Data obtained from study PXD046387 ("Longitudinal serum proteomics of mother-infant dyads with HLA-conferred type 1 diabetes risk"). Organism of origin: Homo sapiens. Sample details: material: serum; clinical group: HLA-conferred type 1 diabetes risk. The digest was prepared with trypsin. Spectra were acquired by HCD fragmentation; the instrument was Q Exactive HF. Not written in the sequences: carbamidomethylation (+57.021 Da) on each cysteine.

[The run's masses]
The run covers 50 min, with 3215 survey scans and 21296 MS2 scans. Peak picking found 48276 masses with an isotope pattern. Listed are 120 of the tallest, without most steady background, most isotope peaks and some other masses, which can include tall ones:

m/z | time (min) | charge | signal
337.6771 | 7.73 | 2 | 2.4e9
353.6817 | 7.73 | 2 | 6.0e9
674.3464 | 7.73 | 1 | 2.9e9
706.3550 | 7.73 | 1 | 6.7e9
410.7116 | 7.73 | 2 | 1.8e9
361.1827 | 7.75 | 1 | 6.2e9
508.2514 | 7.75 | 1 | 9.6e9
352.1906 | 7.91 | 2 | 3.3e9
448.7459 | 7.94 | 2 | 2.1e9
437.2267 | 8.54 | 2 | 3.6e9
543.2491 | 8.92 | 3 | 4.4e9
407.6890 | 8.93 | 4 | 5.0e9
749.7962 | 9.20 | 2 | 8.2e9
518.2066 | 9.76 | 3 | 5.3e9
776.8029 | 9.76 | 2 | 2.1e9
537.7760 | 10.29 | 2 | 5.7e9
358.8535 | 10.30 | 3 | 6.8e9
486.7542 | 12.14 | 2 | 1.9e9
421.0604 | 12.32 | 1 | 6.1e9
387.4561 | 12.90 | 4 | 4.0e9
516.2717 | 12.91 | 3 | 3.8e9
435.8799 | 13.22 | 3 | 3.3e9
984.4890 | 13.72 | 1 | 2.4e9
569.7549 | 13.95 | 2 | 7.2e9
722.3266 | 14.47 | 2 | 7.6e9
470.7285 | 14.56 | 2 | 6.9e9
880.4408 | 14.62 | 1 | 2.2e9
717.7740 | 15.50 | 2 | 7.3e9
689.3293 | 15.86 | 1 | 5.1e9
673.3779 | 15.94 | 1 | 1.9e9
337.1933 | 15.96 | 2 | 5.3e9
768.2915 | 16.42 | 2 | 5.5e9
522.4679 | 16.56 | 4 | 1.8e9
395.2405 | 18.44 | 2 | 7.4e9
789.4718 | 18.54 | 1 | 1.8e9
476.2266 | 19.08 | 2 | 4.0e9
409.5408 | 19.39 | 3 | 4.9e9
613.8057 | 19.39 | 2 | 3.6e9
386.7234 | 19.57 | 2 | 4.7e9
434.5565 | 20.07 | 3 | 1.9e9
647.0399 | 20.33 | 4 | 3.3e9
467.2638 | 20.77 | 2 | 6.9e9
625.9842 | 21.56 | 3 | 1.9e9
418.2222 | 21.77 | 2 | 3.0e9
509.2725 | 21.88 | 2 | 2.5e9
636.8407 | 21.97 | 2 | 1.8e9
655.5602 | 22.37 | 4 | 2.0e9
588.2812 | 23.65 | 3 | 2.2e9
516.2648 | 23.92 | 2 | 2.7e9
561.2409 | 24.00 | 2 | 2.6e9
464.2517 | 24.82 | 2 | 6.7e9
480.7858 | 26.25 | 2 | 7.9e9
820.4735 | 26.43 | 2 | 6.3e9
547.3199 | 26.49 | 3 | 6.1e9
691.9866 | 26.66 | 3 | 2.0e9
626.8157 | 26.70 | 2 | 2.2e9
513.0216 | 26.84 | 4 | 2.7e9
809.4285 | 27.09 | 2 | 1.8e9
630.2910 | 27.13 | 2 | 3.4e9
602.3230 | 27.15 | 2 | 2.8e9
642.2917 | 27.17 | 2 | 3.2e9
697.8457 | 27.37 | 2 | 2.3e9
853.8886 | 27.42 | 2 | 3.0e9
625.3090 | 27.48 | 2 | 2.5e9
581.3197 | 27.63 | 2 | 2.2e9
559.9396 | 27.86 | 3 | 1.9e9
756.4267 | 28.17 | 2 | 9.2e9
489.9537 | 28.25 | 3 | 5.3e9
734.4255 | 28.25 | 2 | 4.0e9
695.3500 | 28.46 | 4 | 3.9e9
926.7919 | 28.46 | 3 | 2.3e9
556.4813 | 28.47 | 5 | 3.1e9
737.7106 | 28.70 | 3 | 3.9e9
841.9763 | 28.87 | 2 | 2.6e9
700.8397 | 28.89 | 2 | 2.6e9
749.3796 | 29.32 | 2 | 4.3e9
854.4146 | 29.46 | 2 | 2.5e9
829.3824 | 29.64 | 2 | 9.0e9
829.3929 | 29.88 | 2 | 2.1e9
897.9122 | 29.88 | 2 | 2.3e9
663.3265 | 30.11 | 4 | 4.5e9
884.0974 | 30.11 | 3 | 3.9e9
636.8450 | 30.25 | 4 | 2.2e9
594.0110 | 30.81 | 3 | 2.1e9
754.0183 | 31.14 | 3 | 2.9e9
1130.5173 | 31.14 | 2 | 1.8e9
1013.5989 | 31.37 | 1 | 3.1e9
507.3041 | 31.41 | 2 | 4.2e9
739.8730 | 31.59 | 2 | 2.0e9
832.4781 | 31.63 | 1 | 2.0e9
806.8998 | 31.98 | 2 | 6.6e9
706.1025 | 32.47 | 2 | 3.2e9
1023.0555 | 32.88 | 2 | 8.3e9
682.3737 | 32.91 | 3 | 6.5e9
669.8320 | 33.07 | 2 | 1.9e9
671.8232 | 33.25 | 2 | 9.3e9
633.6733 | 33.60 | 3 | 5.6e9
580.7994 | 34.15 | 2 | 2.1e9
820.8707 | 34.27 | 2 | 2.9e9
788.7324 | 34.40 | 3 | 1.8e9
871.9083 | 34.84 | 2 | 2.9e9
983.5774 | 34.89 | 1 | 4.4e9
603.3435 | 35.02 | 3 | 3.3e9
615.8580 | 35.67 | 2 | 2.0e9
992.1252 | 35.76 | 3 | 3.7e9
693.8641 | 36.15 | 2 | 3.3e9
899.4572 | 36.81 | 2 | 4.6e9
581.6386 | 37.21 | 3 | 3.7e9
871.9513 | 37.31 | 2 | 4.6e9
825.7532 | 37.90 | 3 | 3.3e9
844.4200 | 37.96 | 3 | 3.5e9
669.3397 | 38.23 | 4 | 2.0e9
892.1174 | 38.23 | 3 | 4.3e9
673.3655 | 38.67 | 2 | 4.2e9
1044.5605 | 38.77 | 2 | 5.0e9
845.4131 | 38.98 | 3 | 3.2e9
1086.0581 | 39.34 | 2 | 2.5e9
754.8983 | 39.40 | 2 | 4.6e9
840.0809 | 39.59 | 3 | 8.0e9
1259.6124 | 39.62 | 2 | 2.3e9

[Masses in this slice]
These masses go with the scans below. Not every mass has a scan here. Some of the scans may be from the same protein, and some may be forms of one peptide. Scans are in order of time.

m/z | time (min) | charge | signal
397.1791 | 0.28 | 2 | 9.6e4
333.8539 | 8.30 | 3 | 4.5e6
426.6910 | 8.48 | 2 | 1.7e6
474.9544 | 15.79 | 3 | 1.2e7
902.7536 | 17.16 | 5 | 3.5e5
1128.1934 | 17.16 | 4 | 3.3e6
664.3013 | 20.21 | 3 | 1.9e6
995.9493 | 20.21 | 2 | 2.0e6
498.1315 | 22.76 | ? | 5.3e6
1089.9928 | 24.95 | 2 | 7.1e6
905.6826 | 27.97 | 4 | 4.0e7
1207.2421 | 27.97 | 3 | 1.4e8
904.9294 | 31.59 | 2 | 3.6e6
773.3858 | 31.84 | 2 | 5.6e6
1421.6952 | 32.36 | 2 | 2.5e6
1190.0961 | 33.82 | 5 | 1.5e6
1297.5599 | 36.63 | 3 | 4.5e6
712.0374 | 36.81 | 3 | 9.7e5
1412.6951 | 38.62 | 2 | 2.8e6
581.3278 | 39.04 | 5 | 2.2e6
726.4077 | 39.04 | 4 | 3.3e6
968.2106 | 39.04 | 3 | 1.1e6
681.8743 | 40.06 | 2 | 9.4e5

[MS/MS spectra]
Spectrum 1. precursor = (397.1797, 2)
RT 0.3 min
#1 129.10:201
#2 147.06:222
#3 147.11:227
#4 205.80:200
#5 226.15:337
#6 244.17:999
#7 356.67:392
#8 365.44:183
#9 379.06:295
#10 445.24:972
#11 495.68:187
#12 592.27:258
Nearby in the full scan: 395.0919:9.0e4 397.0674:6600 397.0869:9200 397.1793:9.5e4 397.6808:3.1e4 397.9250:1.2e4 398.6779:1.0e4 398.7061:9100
Top candidate: SNM(ox)GGSPK
Certainty: 99%
Source protein: Complement C2 (C2, P06681)
Matched peaks: 147.11 (y1); 244.17 (y2); 445.24 (y5); 592.27 (y6); 129.10 (y1-H2O); 226.15 (y2-H2O)

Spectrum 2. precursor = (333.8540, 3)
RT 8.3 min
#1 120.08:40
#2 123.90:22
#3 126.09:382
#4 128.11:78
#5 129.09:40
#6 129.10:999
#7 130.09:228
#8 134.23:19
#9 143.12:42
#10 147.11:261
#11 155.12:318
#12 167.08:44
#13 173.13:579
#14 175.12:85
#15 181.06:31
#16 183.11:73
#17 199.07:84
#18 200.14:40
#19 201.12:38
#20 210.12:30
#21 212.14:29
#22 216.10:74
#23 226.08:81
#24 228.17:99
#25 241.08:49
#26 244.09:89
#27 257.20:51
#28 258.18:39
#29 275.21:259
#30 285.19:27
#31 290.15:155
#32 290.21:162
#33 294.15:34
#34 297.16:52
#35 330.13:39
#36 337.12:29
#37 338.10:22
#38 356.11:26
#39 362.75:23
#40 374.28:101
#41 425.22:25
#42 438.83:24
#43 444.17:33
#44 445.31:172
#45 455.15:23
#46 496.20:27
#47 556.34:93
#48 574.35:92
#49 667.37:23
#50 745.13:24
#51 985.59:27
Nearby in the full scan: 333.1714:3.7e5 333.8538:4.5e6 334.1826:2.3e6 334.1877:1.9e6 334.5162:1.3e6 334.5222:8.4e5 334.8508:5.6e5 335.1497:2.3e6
Top candidate: no reliable match

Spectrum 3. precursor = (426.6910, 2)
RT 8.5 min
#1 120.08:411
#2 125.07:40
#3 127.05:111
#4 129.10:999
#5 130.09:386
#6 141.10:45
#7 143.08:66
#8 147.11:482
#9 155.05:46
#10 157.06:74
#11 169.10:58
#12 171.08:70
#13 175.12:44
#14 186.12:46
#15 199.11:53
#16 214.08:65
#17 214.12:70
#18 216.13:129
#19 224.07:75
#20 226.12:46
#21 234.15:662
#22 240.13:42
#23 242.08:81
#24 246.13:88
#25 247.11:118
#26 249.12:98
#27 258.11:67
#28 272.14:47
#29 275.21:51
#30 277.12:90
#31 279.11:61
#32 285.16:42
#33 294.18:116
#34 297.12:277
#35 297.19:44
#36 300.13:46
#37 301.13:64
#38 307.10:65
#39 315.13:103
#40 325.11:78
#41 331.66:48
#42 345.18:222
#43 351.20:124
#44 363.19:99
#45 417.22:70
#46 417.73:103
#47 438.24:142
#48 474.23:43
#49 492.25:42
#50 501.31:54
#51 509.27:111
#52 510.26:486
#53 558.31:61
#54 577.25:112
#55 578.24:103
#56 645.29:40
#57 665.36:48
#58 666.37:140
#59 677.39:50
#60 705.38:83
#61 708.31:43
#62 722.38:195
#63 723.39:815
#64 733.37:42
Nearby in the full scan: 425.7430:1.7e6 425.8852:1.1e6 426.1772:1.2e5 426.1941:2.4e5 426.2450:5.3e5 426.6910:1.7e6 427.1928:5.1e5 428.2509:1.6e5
Top candidate: GD(-h2o)STFESK
Certainty: 80%
Not ruled out: GDS(-h2o)TFESK (5%)
Source protein: Fibrinogen alpha chain (FGA, P02671)
Matched peaks for the first candidate: 147.11 (y1); 234.15 (y2); 363.19 (y3); 510.26 (y4); 155.05 (b2); 242.08 (b3); 129.10 (y1-H2O); 130.09 (y1-NH3); 216.13 (y2-H2O); 345.18 (y3-H2O); 492.25 (y4-H2O); 224.07 (b3-H2O); 325.11 (b4-H2O); 127.05 (a2); 214.08 (a3); 120.08 (imm(F))

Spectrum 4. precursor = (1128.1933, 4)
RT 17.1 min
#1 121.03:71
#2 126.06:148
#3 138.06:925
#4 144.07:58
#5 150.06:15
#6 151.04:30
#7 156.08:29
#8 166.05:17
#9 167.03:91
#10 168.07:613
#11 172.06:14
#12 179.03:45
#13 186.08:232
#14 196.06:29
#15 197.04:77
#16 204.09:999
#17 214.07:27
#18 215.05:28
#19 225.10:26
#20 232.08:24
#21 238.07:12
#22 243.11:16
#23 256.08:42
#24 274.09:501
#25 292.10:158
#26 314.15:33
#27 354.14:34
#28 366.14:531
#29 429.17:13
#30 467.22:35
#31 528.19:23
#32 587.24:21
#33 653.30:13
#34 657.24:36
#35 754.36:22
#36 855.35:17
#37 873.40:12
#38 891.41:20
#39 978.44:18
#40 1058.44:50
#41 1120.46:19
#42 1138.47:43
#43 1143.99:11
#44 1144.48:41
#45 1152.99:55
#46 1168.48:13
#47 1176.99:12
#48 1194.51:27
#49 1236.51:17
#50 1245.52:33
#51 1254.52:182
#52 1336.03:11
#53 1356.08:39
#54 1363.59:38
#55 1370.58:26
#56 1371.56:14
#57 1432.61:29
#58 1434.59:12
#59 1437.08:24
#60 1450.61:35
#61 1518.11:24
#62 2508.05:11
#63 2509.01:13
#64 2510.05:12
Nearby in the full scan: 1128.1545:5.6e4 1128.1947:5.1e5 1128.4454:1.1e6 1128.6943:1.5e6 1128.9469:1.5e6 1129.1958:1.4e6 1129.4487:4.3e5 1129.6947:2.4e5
Top candidate: SHEIWTHSCPQSPGN(HexNAc4Hex5NeuAc2)GTDASH
Certainty: 90%
Source protein: Sex hormone-binding globulin (SHBG, P04278)
Matched peaks: 156.08 (y1); 243.11 (y2); 314.15 (y3); 429.17 (y4); 587.24 (y6); 855.35 (y9); 225.10 (b2); 354.14 (b3); 467.22 (b4); 653.30 (b5); 754.36 (b6); 891.41 (b7); 978.44 (b8); 1138.47 (b9); 1363.59 (b11); 1450.61 (b12); 873.40 (b7-H2O); 1120.46 (b9-H2O); 1432.61 (b12-H2O); 138.06 (oxonium HexNAc fragment); 144.07 (oxonium HexNAc fragment); 168.07 (oxonium HexNAc-2H2O); 186.08 (oxonium HexNAc-H2O); 204.09 (oxonium HexNAc); 274.09 (oxonium NeuAc-H2O); 292.10 (oxonium NeuAc); 366.14 (oxonium HexHexNAc); 528.19 (oxonium Hex2HexNAc); 657.24 (oxonium HexHexNAcNeuAc); 1152.99 (Y0 2+); 1254.52 (Y1 2+); 1356.08 (Y2 2+); 1437.08 (Y3 2+); 1518.11 (Y4 2+); 2508.05 (Y1)

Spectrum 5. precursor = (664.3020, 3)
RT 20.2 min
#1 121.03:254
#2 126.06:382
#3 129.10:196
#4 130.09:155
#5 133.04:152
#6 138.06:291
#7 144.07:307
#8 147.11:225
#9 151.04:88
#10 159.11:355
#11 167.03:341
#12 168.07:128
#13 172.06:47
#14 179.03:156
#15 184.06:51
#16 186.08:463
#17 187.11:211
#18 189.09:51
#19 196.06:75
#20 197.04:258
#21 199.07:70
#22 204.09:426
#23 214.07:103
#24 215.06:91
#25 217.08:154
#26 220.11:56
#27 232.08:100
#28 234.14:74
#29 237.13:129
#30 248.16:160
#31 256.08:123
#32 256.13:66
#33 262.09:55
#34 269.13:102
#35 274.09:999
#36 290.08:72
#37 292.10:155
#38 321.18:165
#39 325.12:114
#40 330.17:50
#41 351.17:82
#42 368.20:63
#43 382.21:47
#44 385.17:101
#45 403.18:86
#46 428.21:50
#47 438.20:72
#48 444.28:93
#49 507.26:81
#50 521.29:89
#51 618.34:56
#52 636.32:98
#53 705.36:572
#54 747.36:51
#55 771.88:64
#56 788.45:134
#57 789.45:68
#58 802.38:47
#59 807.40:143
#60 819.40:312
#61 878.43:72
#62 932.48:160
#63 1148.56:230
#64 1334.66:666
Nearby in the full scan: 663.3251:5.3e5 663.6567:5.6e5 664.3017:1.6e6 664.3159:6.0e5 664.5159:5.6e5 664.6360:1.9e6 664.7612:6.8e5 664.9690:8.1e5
Top candidate: SVSEINPTTQMK + O-linked sugar of composition HexNAc1Hex1NeuAc1 (+656.228 Da) (site open)
Certainty: 90%
Source protein: Kininogen-1 (KNG1, P01042)
Matched peaks: 147.11 (y1); 507.26 (y4); 705.36 (y6); 819.40 (y7); 932.48 (y8); 1148.56 (y10); 187.11 (b2); 403.18 (b4); 129.10 (y1-H2O); 130.09 (y1-NH3); 802.38 (y7-NH3); 256.13 (b3-H2O); 385.17 (b4-H2O); 159.11 (a2); 138.06 (oxonium HexNAc fragment); 144.07 (oxonium HexNAc fragment); 168.07 (oxonium HexNAc-2H2O); 186.08 (oxonium HexNAc-H2O); 204.09 (oxonium HexNAc); 274.09 (oxonium NeuAc-H2O); 292.10 (oxonium NeuAc); 1334.66 (Y0); 189.09 (internal SE-CO); 199.07 (internal SE-H2O); 217.08 (internal SE); 330.17 (internal SEI); 428.21 (internal PTTQ)

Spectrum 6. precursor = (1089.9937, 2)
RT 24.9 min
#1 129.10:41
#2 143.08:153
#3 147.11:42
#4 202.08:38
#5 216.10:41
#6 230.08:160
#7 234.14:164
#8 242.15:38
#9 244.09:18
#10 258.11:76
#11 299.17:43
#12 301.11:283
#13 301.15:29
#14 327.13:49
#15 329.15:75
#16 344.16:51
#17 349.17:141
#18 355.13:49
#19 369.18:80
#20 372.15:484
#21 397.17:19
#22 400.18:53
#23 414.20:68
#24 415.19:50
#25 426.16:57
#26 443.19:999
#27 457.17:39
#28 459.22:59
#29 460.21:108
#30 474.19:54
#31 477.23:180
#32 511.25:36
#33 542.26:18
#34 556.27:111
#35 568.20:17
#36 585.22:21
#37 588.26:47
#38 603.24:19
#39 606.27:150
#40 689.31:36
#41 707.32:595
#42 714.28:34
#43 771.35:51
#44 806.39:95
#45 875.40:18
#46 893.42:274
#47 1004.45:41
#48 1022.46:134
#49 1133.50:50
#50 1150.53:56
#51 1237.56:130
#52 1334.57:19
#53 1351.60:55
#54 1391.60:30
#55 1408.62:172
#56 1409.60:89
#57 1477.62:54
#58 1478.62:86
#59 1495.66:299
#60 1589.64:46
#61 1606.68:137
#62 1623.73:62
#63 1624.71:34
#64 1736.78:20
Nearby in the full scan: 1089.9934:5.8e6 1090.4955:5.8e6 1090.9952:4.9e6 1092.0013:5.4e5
Top candidate: (carb)-VDNALQSGNSQESVTEQDSK
Certainty: 80%
Source protein: Immunoglobulin kappa light chain (P0DOX7) (or a close relative), if the peptide is right
Matched peaks: 147.11 (y1); 234.14 (y2); 349.17 (y3); 477.23 (y4); 606.27 (y5); 707.32 (y6); 806.39 (y7); 893.42 (y8); 1022.46 (y9); 1150.53 (y10); 1237.56 (y11); 1351.60 (y12); 1408.62 (y13); 1495.66 (y14); 1736.78 (y16); 143.08 (b1); 258.11 (b2); 372.15 (b3); 443.19 (b4); 556.27 (b5); 129.10 (y1-H2O); 459.22 (y4-H2O); 460.21 (y4-NH3); 588.26 (y5-H2O); 689.31 (y6-H2O); 875.40 (y8-H2O); 1004.45 (y9-H2O); 1133.50 (y10-NH3); 1334.57 (y12-NH3); 1391.60 (y13-NH3); 1477.62 (y14-H2O); 1478.62 (y14-NH3); 1606.68 (y15-NH3); 355.13 (b3-NH3); 426.16 (b4-NH3); 344.16 (a3); 415.19 (a4); 202.08 (internal NS); 216.10 (internal QS); 230.08 (internal DN); 242.15 (internal LQ); 244.09 (internal QD); 299.17 (internal NAL); 301.11 (internal DNA); 414.20 (internal DNAL)

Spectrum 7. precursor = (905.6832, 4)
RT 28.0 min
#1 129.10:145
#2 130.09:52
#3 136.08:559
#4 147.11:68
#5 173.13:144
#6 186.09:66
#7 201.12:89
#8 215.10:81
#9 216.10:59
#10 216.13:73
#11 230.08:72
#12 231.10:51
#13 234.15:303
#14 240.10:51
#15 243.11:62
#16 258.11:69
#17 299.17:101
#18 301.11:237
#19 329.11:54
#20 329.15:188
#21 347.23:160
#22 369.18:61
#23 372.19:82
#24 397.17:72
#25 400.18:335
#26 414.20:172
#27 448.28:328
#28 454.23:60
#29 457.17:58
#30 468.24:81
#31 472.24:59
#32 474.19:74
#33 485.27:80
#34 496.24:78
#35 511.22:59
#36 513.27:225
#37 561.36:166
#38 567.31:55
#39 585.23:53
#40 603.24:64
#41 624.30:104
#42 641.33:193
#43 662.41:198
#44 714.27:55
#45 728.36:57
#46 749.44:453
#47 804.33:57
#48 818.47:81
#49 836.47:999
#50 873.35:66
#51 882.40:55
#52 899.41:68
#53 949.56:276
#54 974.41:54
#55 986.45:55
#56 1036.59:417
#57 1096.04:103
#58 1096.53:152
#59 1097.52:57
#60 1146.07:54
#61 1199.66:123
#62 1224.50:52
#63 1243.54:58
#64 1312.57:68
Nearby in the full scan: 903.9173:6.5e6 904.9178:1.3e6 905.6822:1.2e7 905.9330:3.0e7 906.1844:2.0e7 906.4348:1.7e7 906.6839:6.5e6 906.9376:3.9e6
Top candidate: VDNALQSGNSQESVTEQDSKDSTYSLSSTLTLSK
Certainty: 99%
Source protein: Immunoglobulin kappa light chain (P0DOX7) (or a close relative)
Matched peaks: 147.11 (y1); 234.15 (y2); 347.23 (y3); 448.28 (y4); 561.36 (y5); 662.41 (y6); 749.44 (y7); 836.47 (y8); 949.56 (y9); 1036.59 (y10); 1199.66 (y11); 1096.04 (y20 2+); 215.10 (b2); 329.15 (b3); 400.18 (b4); 513.27 (b5); 641.33 (b6); 728.36 (b7); 986.45 (b10); 1243.54 (b12); 129.10 (y1-H2O); 130.09 (y1-NH3); 216.13 (y2-H2O); 818.47 (y8-H2O); 496.24 (b5-NH3); 624.30 (b6-NH3); 882.40 (b9-NH3); 1312.57 (b13-H2O); 372.19 (a4); 485.27 (a5); 173.13 (internal VT-CO); 186.09 (internal NA); 201.12 (internal VT); 216.10 (internal QS); 230.08 (internal DN); 231.10 (internal TE); 240.10 (internal QE-H2O); 258.11 (internal QE); 299.17 (internal NAL); 301.11 (internal DNA); 414.20 (internal DNAL); 136.08 (imm(Y)); 1096.53 (y20 2+ M+1)

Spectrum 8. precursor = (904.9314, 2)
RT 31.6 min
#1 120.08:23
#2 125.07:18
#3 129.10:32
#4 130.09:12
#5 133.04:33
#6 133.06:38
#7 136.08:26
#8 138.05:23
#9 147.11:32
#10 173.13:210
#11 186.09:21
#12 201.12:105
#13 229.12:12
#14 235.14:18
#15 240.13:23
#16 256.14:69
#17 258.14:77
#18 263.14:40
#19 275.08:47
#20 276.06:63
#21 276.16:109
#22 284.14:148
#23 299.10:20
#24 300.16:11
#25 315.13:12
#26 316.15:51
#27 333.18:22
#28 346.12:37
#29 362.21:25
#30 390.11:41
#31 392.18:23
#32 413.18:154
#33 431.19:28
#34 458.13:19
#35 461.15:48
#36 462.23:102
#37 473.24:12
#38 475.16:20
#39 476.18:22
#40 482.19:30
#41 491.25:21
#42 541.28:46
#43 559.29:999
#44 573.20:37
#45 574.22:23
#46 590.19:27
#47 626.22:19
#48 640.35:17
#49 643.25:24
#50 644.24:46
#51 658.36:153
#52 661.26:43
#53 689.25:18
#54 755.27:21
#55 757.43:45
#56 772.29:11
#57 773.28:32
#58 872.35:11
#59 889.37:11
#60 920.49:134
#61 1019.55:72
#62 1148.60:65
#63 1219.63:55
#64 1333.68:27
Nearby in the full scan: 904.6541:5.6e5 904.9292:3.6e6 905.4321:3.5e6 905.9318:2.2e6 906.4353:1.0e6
Top candidate: SLDCNAEVYVVPWEK
Certainty: 99%
Source protein: Kininogen-1 (KNG1, P01042)
Matched peaks: 147.11 (y1); 276.16 (y2); 462.23 (y3); 559.29 (y4); 658.36 (y5); 757.43 (y6); 920.49 (y7); 1019.55 (y8); 1148.60 (y9); 1219.63 (y10); 1333.68 (y11); 201.12 (b2); 316.15 (b3); 476.18 (b4); 661.26 (b6); 889.37 (b8); 129.10 (y1-H2O); 130.09 (y1-NH3); 258.14 (y2-H2O); 541.28 (y4-H2O); 640.35 (y5-H2O); 573.20 (b5-NH3); 643.25 (b6-H2O); 644.24 (b6-NH3); 772.29 (b7-H2O); 773.28 (b7-NH3); 872.35 (b8-NH3); 173.13 (a2); 186.09 (internal NA); 229.12 (internal LD); 235.14 (internal VY-CO); 256.14 (internal PW-CO); 263.14 (internal VY); 275.08 (internal CN); 276.06 (internal DC); 284.14 (internal PW); 300.16 (internal AEV); 315.13 (internal NAE); 346.12 (internal CNA); 362.21 (internal VYV); 390.11 (internal DCN); 392.18 (internal EVY); 413.18 (internal PWE); 461.15 (internal DCNA); 475.16 (internal CNAE); 491.25 (internal EVYV); 133.04 (imm(C(cam))); 136.08 (imm(Y))

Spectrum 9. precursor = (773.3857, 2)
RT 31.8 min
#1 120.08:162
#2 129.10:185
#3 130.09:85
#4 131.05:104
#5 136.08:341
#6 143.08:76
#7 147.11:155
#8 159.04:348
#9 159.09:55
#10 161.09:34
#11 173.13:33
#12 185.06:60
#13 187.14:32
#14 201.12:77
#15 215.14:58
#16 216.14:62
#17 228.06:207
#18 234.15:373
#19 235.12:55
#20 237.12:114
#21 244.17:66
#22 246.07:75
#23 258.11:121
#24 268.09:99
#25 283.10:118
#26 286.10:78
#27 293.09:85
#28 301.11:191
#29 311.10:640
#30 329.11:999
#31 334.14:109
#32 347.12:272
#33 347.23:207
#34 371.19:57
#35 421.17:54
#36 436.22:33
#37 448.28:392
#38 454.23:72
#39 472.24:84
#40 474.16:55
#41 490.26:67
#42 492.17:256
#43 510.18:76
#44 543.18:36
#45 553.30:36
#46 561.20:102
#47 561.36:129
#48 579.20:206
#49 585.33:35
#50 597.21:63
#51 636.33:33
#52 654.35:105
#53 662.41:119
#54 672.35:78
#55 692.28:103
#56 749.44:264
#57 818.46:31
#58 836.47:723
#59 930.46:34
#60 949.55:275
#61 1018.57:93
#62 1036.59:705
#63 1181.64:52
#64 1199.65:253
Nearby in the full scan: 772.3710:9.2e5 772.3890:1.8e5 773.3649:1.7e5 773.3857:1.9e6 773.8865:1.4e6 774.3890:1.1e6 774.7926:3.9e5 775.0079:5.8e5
Compared with scan 7, this peptide measures about 2073.95 Da lighter. Shared peaks include that scan's y4, y5, y6, y7, y8, y9, y10 and y11.
Top candidate: (carb)-DSTYSLSSTLTLSK
Certainty: 90%
Source protein: Immunoglobulin kappa light chain (P0DOX7) (or a close relative)
Matched peaks: 147.11 (y1); 234.15 (y2); 347.23 (y3); 448.28 (y4); 561.36 (y5); 662.41 (y6); 749.44 (y7); 836.47 (y8); 949.55 (y9); 1036.59 (y10); 1199.65 (y11); 159.04 (b1); 246.07 (b2); 347.12 (b3); 510.18 (b4); 597.21 (b5); 129.10 (y1-H2O); 130.09 (y1-NH3); 216.14 (y2-H2O); 818.46 (y8-H2O); 1018.57 (y10-H2O); 1181.64 (y11-H2O); 228.06 (b2-H2O); 329.11 (b3-H2O); 492.17 (b4-H2O); 579.20 (b5-H2O); 692.28 (b6-H2O); 131.05 (a1); 173.13 (internal SL-CO); 187.14 (internal TL-CO); 201.12 (internal SL); 215.14 (internal TL); 136.08 (imm(Y))

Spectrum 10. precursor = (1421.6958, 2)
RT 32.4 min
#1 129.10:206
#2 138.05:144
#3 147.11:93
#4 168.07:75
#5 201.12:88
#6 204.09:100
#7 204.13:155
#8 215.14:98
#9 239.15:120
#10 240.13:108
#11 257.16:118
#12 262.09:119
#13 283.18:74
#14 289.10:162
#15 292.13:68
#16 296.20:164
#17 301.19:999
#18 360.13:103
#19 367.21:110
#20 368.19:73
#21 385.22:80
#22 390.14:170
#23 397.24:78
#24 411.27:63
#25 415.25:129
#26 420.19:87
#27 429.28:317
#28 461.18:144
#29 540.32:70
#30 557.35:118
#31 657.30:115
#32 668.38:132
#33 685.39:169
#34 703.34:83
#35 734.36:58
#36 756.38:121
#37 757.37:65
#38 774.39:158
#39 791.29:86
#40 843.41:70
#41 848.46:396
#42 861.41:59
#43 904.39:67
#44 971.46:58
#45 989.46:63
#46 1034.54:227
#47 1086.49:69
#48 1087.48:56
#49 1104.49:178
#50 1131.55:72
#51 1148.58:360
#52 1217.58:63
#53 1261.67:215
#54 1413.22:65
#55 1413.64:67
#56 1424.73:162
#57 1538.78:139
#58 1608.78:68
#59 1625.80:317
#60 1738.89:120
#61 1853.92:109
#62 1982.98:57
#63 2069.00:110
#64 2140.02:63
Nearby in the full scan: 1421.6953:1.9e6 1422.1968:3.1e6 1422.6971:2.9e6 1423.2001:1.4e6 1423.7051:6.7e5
Top candidate: VTITCQASQDISNYLNWYQQKPGK
Certainty: 99%
Source protein: Immunoglobulin kappa variable 1-33 (IGKV1-33, P01594)
Matched peaks: 147.11 (y1); 204.13 (y2); 301.19 (y3); 429.28 (y4); 685.39 (y6); 848.46 (y7); 1034.54 (y8); 1148.58 (y9); 1261.67 (y10); 1424.73 (y11); 1538.78 (y12); 1625.80 (y13); 1738.89 (y14); 1853.92 (y15); 2069.00 (y17); 201.12 (b2); 415.25 (b4); 703.34 (b6); 861.41 (b8); 1104.49 (b10); 1217.58 (b11); 129.10 (y1-H2O); 283.18 (y3-H2O); 411.27 (y4-H2O); 540.32 (y5-NH3); 668.38 (y6-NH3); 1131.55 (y9-NH3); 1608.78 (y13-NH3); 296.20 (b3-H2O); 397.24 (b4-H2O); 756.38 (b7-H2O); 843.41 (b8-H2O); 971.46 (b9-H2O); 1086.49 (b10-H2O); 1087.48 (b10-NH3); 215.14 (internal TI); 257.16 (internal QK); 262.09 (internal TC); 289.10 (internal CQ); 292.13 (internal YQ); 360.13 (internal CQA); 385.22 (internal QQK); 390.14 (internal TCQ); 420.19 (internal YQQ); 461.18 (internal TCQA)

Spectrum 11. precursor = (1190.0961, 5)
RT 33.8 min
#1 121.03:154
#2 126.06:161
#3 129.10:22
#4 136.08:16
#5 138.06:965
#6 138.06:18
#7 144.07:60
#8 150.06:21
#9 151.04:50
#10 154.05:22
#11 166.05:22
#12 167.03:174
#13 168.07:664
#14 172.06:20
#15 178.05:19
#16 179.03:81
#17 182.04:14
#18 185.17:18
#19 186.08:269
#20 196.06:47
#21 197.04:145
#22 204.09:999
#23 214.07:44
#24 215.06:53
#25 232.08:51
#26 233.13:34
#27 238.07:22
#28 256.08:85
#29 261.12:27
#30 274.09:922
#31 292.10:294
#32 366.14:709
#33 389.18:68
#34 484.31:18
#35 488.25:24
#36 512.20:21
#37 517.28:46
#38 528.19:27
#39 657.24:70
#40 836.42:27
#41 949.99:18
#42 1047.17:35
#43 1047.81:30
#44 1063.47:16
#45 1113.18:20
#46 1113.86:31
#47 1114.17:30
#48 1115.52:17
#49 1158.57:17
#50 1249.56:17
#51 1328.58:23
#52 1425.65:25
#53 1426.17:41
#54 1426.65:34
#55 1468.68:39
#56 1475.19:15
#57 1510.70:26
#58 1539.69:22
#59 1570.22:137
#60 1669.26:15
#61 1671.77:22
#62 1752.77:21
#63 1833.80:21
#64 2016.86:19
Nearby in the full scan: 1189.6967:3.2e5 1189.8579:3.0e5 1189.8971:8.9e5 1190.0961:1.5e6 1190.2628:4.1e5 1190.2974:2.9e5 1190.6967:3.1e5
Top candidate: unknown

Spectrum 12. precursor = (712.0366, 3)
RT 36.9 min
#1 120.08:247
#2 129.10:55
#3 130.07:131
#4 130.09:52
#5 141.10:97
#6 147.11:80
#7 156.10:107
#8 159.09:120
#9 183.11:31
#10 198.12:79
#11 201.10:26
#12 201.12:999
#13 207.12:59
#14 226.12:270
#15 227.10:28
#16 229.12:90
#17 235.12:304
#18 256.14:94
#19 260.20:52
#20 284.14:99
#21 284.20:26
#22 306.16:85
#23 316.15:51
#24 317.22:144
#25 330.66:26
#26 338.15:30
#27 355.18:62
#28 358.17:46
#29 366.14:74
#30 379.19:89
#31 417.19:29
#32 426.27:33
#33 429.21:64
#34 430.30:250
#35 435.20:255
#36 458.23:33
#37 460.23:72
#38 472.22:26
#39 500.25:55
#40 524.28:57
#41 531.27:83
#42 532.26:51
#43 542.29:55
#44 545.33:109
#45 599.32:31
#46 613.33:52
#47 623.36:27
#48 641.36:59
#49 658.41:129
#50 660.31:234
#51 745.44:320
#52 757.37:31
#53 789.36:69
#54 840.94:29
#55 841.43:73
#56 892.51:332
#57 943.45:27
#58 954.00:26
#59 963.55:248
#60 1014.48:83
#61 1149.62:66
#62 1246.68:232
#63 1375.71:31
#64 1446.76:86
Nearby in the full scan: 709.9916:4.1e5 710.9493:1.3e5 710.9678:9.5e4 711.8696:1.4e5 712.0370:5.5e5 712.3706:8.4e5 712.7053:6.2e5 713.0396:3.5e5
Top candidate: DIPQPHAEPWAFSLDLGLK
Certainty: 99%
Source protein: Sex hormone-binding globulin (SHBG, P04278)
Matched peaks: 147.11 (y1); 260.20 (y2); 317.22 (y3); 430.30 (y4); 545.33 (y5); 658.41 (y6); 745.44 (y7); 892.51 (y8); 963.55 (y9); 1149.62 (y10); 1246.68 (y11); 1375.71 (y12); 1446.76 (y13); 840.94 (y15 2+); 229.12 (b2); 129.10 (y1-H2O); 130.09 (y1-NH3); 201.12 (a2); 198.12 (internal PQ-CO); 207.12 (internal PH-CO); 226.12 (internal PQ); 227.10 (internal EP); 235.12 (internal PH); 256.14 (internal PW-CO); 284.14 (internal PW); 284.20 (internal LGL); 306.16 (internal PHA); 316.15 (internal SLD); 338.15 (internal HAE); 355.18 (internal PWA); 435.20 (internal PHAE); 460.23 (internal PQPH); 531.27 (internal PQPHA); 660.31 (internal PQPHAE); 120.08 (imm(F)); 159.09 (imm(W))

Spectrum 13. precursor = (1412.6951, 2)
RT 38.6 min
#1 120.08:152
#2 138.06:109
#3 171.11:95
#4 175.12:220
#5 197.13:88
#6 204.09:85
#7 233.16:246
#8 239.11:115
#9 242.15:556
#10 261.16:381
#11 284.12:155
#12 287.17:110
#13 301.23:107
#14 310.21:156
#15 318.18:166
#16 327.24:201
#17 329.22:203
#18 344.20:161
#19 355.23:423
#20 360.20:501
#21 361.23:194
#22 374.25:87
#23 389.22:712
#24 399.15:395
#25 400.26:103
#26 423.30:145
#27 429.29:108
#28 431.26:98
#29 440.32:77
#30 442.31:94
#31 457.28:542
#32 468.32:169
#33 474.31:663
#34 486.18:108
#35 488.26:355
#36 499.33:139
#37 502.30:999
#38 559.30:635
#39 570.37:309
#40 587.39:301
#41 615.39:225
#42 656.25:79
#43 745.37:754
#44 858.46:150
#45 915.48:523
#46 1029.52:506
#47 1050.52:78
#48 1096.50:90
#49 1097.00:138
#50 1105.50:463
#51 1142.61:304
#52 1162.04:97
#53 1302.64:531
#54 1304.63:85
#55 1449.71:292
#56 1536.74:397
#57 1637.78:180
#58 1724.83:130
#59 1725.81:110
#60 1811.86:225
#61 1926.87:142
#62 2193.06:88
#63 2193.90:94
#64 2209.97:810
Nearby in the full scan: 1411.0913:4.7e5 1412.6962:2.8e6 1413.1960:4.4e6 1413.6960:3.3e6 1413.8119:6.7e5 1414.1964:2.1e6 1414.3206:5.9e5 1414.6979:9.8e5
Top candidate: LFLGALPGEDSSTSFCLNGLWAQGQR
Certainty: 99%
Source protein: Sex hormone-binding globulin (SHBG, P04278)
Matched peaks: 175.12 (y1); 360.20 (y3); 488.26 (y4); 559.30 (y5); 745.37 (y6); 858.46 (y7); 915.48 (y8); 1029.52 (y9); 1142.61 (y10); 1302.64 (y11); 1449.71 (y12); 1536.74 (y13); 1637.78 (y14); 1724.83 (y15); 1811.86 (y16); 1926.87 (y17); 2209.97 (y20); 1105.50 (y20 2+); 1162.04 (y21 2+); 261.16 (b2); 374.25 (b3); 431.26 (b4); 502.30 (b5); 615.39 (b6); 1096.50 (y20-H2O 2+); 233.16 (a2); 474.31 (a5); 587.39 (a6); 171.11 (internal LG); 242.15 (internal LGA); 284.12 (internal PGE); 318.18 (internal FLG); 355.23 (internal LGAL); 389.22 (internal FLGA); 399.15 (internal PGED); 486.18 (internal PGEDS); 120.08 (imm(F)); 1097.00 (y20-H2O 2+ M+1)

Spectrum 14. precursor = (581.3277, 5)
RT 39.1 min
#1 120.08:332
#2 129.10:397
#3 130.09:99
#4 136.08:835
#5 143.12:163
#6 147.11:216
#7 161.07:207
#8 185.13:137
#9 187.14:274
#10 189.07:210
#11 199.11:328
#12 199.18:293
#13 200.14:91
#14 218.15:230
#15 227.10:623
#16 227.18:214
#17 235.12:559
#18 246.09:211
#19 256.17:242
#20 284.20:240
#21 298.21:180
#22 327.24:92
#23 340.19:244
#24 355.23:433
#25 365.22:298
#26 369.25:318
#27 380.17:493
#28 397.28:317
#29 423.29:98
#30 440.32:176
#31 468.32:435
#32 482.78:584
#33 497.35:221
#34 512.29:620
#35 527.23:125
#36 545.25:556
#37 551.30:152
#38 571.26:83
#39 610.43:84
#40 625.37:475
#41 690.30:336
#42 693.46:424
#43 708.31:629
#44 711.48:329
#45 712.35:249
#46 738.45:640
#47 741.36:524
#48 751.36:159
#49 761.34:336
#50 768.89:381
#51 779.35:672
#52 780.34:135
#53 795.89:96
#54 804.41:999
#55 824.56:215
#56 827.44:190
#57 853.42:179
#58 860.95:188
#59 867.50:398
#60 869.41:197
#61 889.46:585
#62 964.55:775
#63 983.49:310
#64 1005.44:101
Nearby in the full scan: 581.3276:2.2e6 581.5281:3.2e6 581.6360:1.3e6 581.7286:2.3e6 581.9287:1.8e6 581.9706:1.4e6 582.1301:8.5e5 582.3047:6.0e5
Top candidate: AKLIALTLLGMGLALFRNHQSSYQTR
Certainty: 99%
Source protein: Serum paraoxonase/arylesterase 1 (PON1, P27169)
Matched peaks: 741.36 (y6); 869.41 (y7); 712.35 (y11 2+); 768.89 (y12 2+); 804.41 (y13 2+); 860.95 (y14 2+); 889.46 (y15 2+); 983.49 (y17 2+); 200.14 (b2); 497.35 (b5); 610.43 (b6); 711.48 (b7); 824.56 (b8); 795.89 (y13-NH3 2+); 693.46 (b7-H2O); 246.09 (internal GMG); 284.20 (internal LLG); 298.21 (internal LIA); 355.23 (internal GLAL); 380.17 (internal NHQ); 120.08 (imm(F)); 136.08 (imm(Y))
Further peaks fit a co-eluting peptide: HPYFYAPELLFFAK/3 at m/z 581.64, with 147.11 (y1); 218.15 (y2); 235.12 (b2); 365.22 (y3); 512.29 (y4); 545.25 (b4); 625.37 (y5); 738.45 (y6); 779.35 (b6); 867.50 (y7); 964.55 (y8); 1005.44 (b8)

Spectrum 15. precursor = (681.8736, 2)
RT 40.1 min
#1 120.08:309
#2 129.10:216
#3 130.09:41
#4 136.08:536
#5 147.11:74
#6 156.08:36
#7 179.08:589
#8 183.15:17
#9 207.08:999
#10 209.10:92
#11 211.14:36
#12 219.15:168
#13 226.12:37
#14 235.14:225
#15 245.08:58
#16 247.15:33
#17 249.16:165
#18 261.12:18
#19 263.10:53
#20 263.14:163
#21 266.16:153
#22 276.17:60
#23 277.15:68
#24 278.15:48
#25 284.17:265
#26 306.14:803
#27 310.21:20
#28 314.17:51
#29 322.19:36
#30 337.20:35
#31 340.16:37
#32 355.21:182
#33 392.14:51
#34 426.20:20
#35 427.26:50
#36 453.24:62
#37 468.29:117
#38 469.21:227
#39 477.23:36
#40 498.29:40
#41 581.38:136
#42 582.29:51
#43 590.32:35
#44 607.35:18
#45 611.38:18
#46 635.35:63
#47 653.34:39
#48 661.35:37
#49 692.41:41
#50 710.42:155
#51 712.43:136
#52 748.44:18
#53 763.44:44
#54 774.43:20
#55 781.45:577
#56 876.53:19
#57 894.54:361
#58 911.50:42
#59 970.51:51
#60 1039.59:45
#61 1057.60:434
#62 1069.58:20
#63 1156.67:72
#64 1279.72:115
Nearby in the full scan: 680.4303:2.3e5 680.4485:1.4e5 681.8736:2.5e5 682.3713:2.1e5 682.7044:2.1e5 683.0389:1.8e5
Top candidate: (carb)-YVYIAELLAHK
Certainty: 90%
Source protein: Serum paraoxonase/arylesterase 1 (PON1, P27169)
Matched peaks: 147.11 (y1); 284.17 (y2); 355.21 (y3); 468.29 (y4); 581.38 (y5); 710.42 (y6); 781.45 (y7); 894.54 (y8); 1057.60 (y9); 1156.67 (y10); 207.08 (b1); 306.14 (b2); 469.21 (b3); 582.29 (b4); 129.10 (y1-H2O); 130.09 (y1-NH3); 266.16 (y2-H2O); 337.20 (y3-H2O); 692.41 (y6-H2O); 763.44 (y7-H2O); 876.53 (y8-H2O); 1039.59 (y9-H2O); 179.08 (a1); 278.15 (a2); 209.10 (internal AH); 235.14 (internal VY-CO); 249.16 (internal YI-CO); 263.14 (internal VY); 277.15 (internal YI); 314.17 (internal IAE); 322.19 (internal LAH); 427.26 (internal IAEL); 477.23 (internal YIAE); 136.08 (imm(Y))

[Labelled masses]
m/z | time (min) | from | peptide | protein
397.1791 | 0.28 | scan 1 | SNM(ox)GGSPK | C2
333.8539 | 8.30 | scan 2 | not assigned | -
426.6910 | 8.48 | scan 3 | GD(-h2o)STFESK (site uncertain) | FGA
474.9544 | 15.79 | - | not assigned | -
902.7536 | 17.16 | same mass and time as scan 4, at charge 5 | SHEIWTHSCPQSPGN(HexNAc4Hex5NeuAc2)GTDASH | SHBG
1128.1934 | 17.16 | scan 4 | SHEIWTHSCPQSPGN(HexNAc4Hex5NeuAc2)GTDASH | SHBG
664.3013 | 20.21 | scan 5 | SVSEINPTTQMK + O-linked sugar of composition HexNAc1Hex1NeuAc1 (+656.228 Da) (site open) | KNG1
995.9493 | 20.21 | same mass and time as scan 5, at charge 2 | SVSEINPTTQMK, carrying O-linked sugar of composition HexNAc1Hex1NeuAc1 (+656.228 Da) at an undetermined site | KNG1
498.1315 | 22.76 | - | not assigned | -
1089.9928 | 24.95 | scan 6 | (carb)-VDNALQSGNSQESVTEQDSK (uncertain) | Immunoglobulin kappa light chain (P0DOX7) (or a close relative), if the peptide is right
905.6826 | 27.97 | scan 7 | VDNALQSGNSQESVTEQDSKDSTYSLSSTLTLSK | Immunoglobulin kappa light chain (P0DOX7) (or a close relative)
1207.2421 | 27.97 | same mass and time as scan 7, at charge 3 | VDNALQSGNSQESVTEQDSKDSTYSLSSTLTLSK | Immunoglobulin kappa light chain (P0DOX7) (or a close relative)
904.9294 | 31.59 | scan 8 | SLDCNAEVYVVPWEK | KNG1
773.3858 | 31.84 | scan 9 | (carb)-DSTYSLSSTLTLSK | Immunoglobulin kappa light chain (P0DOX7) (or a close relative)
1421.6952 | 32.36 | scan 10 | VTITCQASQDISNYLNWYQQKPGK | IGKV1-33
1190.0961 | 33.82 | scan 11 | not assigned | -
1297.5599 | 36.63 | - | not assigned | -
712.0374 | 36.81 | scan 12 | DIPQPHAEPWAFSLDLGLK | SHBG
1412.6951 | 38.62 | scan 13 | LFLGALPGEDSSTSFCLNGLWAQGQR | SHBG
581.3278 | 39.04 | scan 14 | AKLIALTLLGMGLALFRNHQSSYQTR | PON1
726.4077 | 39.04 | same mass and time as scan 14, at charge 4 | AKLIALTLLGMGLALFRNHQSSYQTR | PON1
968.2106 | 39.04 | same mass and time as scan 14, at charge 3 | AKLIALTLLGMGLALFRNHQSSYQTR | PON1
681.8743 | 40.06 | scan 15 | (carb)-YVYIAELLAHK | PON1

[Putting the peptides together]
- Scans 4, 12 and 13: 3 peptides of Sex hormone-binding globulin (SHBG, P04278). These scans cover residues 239-257, 347-372 and 382-402 of its 402 residues.
- Scans 5 and 8: 2 peptides of Kininogen-1 (KNG1, P01042). These scans cover residues 348-362 and 621-632 of its 644 residues.
- Scans 7 and 9: 2 peptides of Immunoglobulin kappa light chain (P0DOX7). These scans cover residues 150-183 of its 214 residues. Each could also come from a close relative. Scan 6 may belong here too.
- Scans 14 and 15: 2 peptides of Serum paraoxonase/arylesterase 1 (PON1, P27169). These scans cover residues 2-27 and 234-244 of its 355 residues.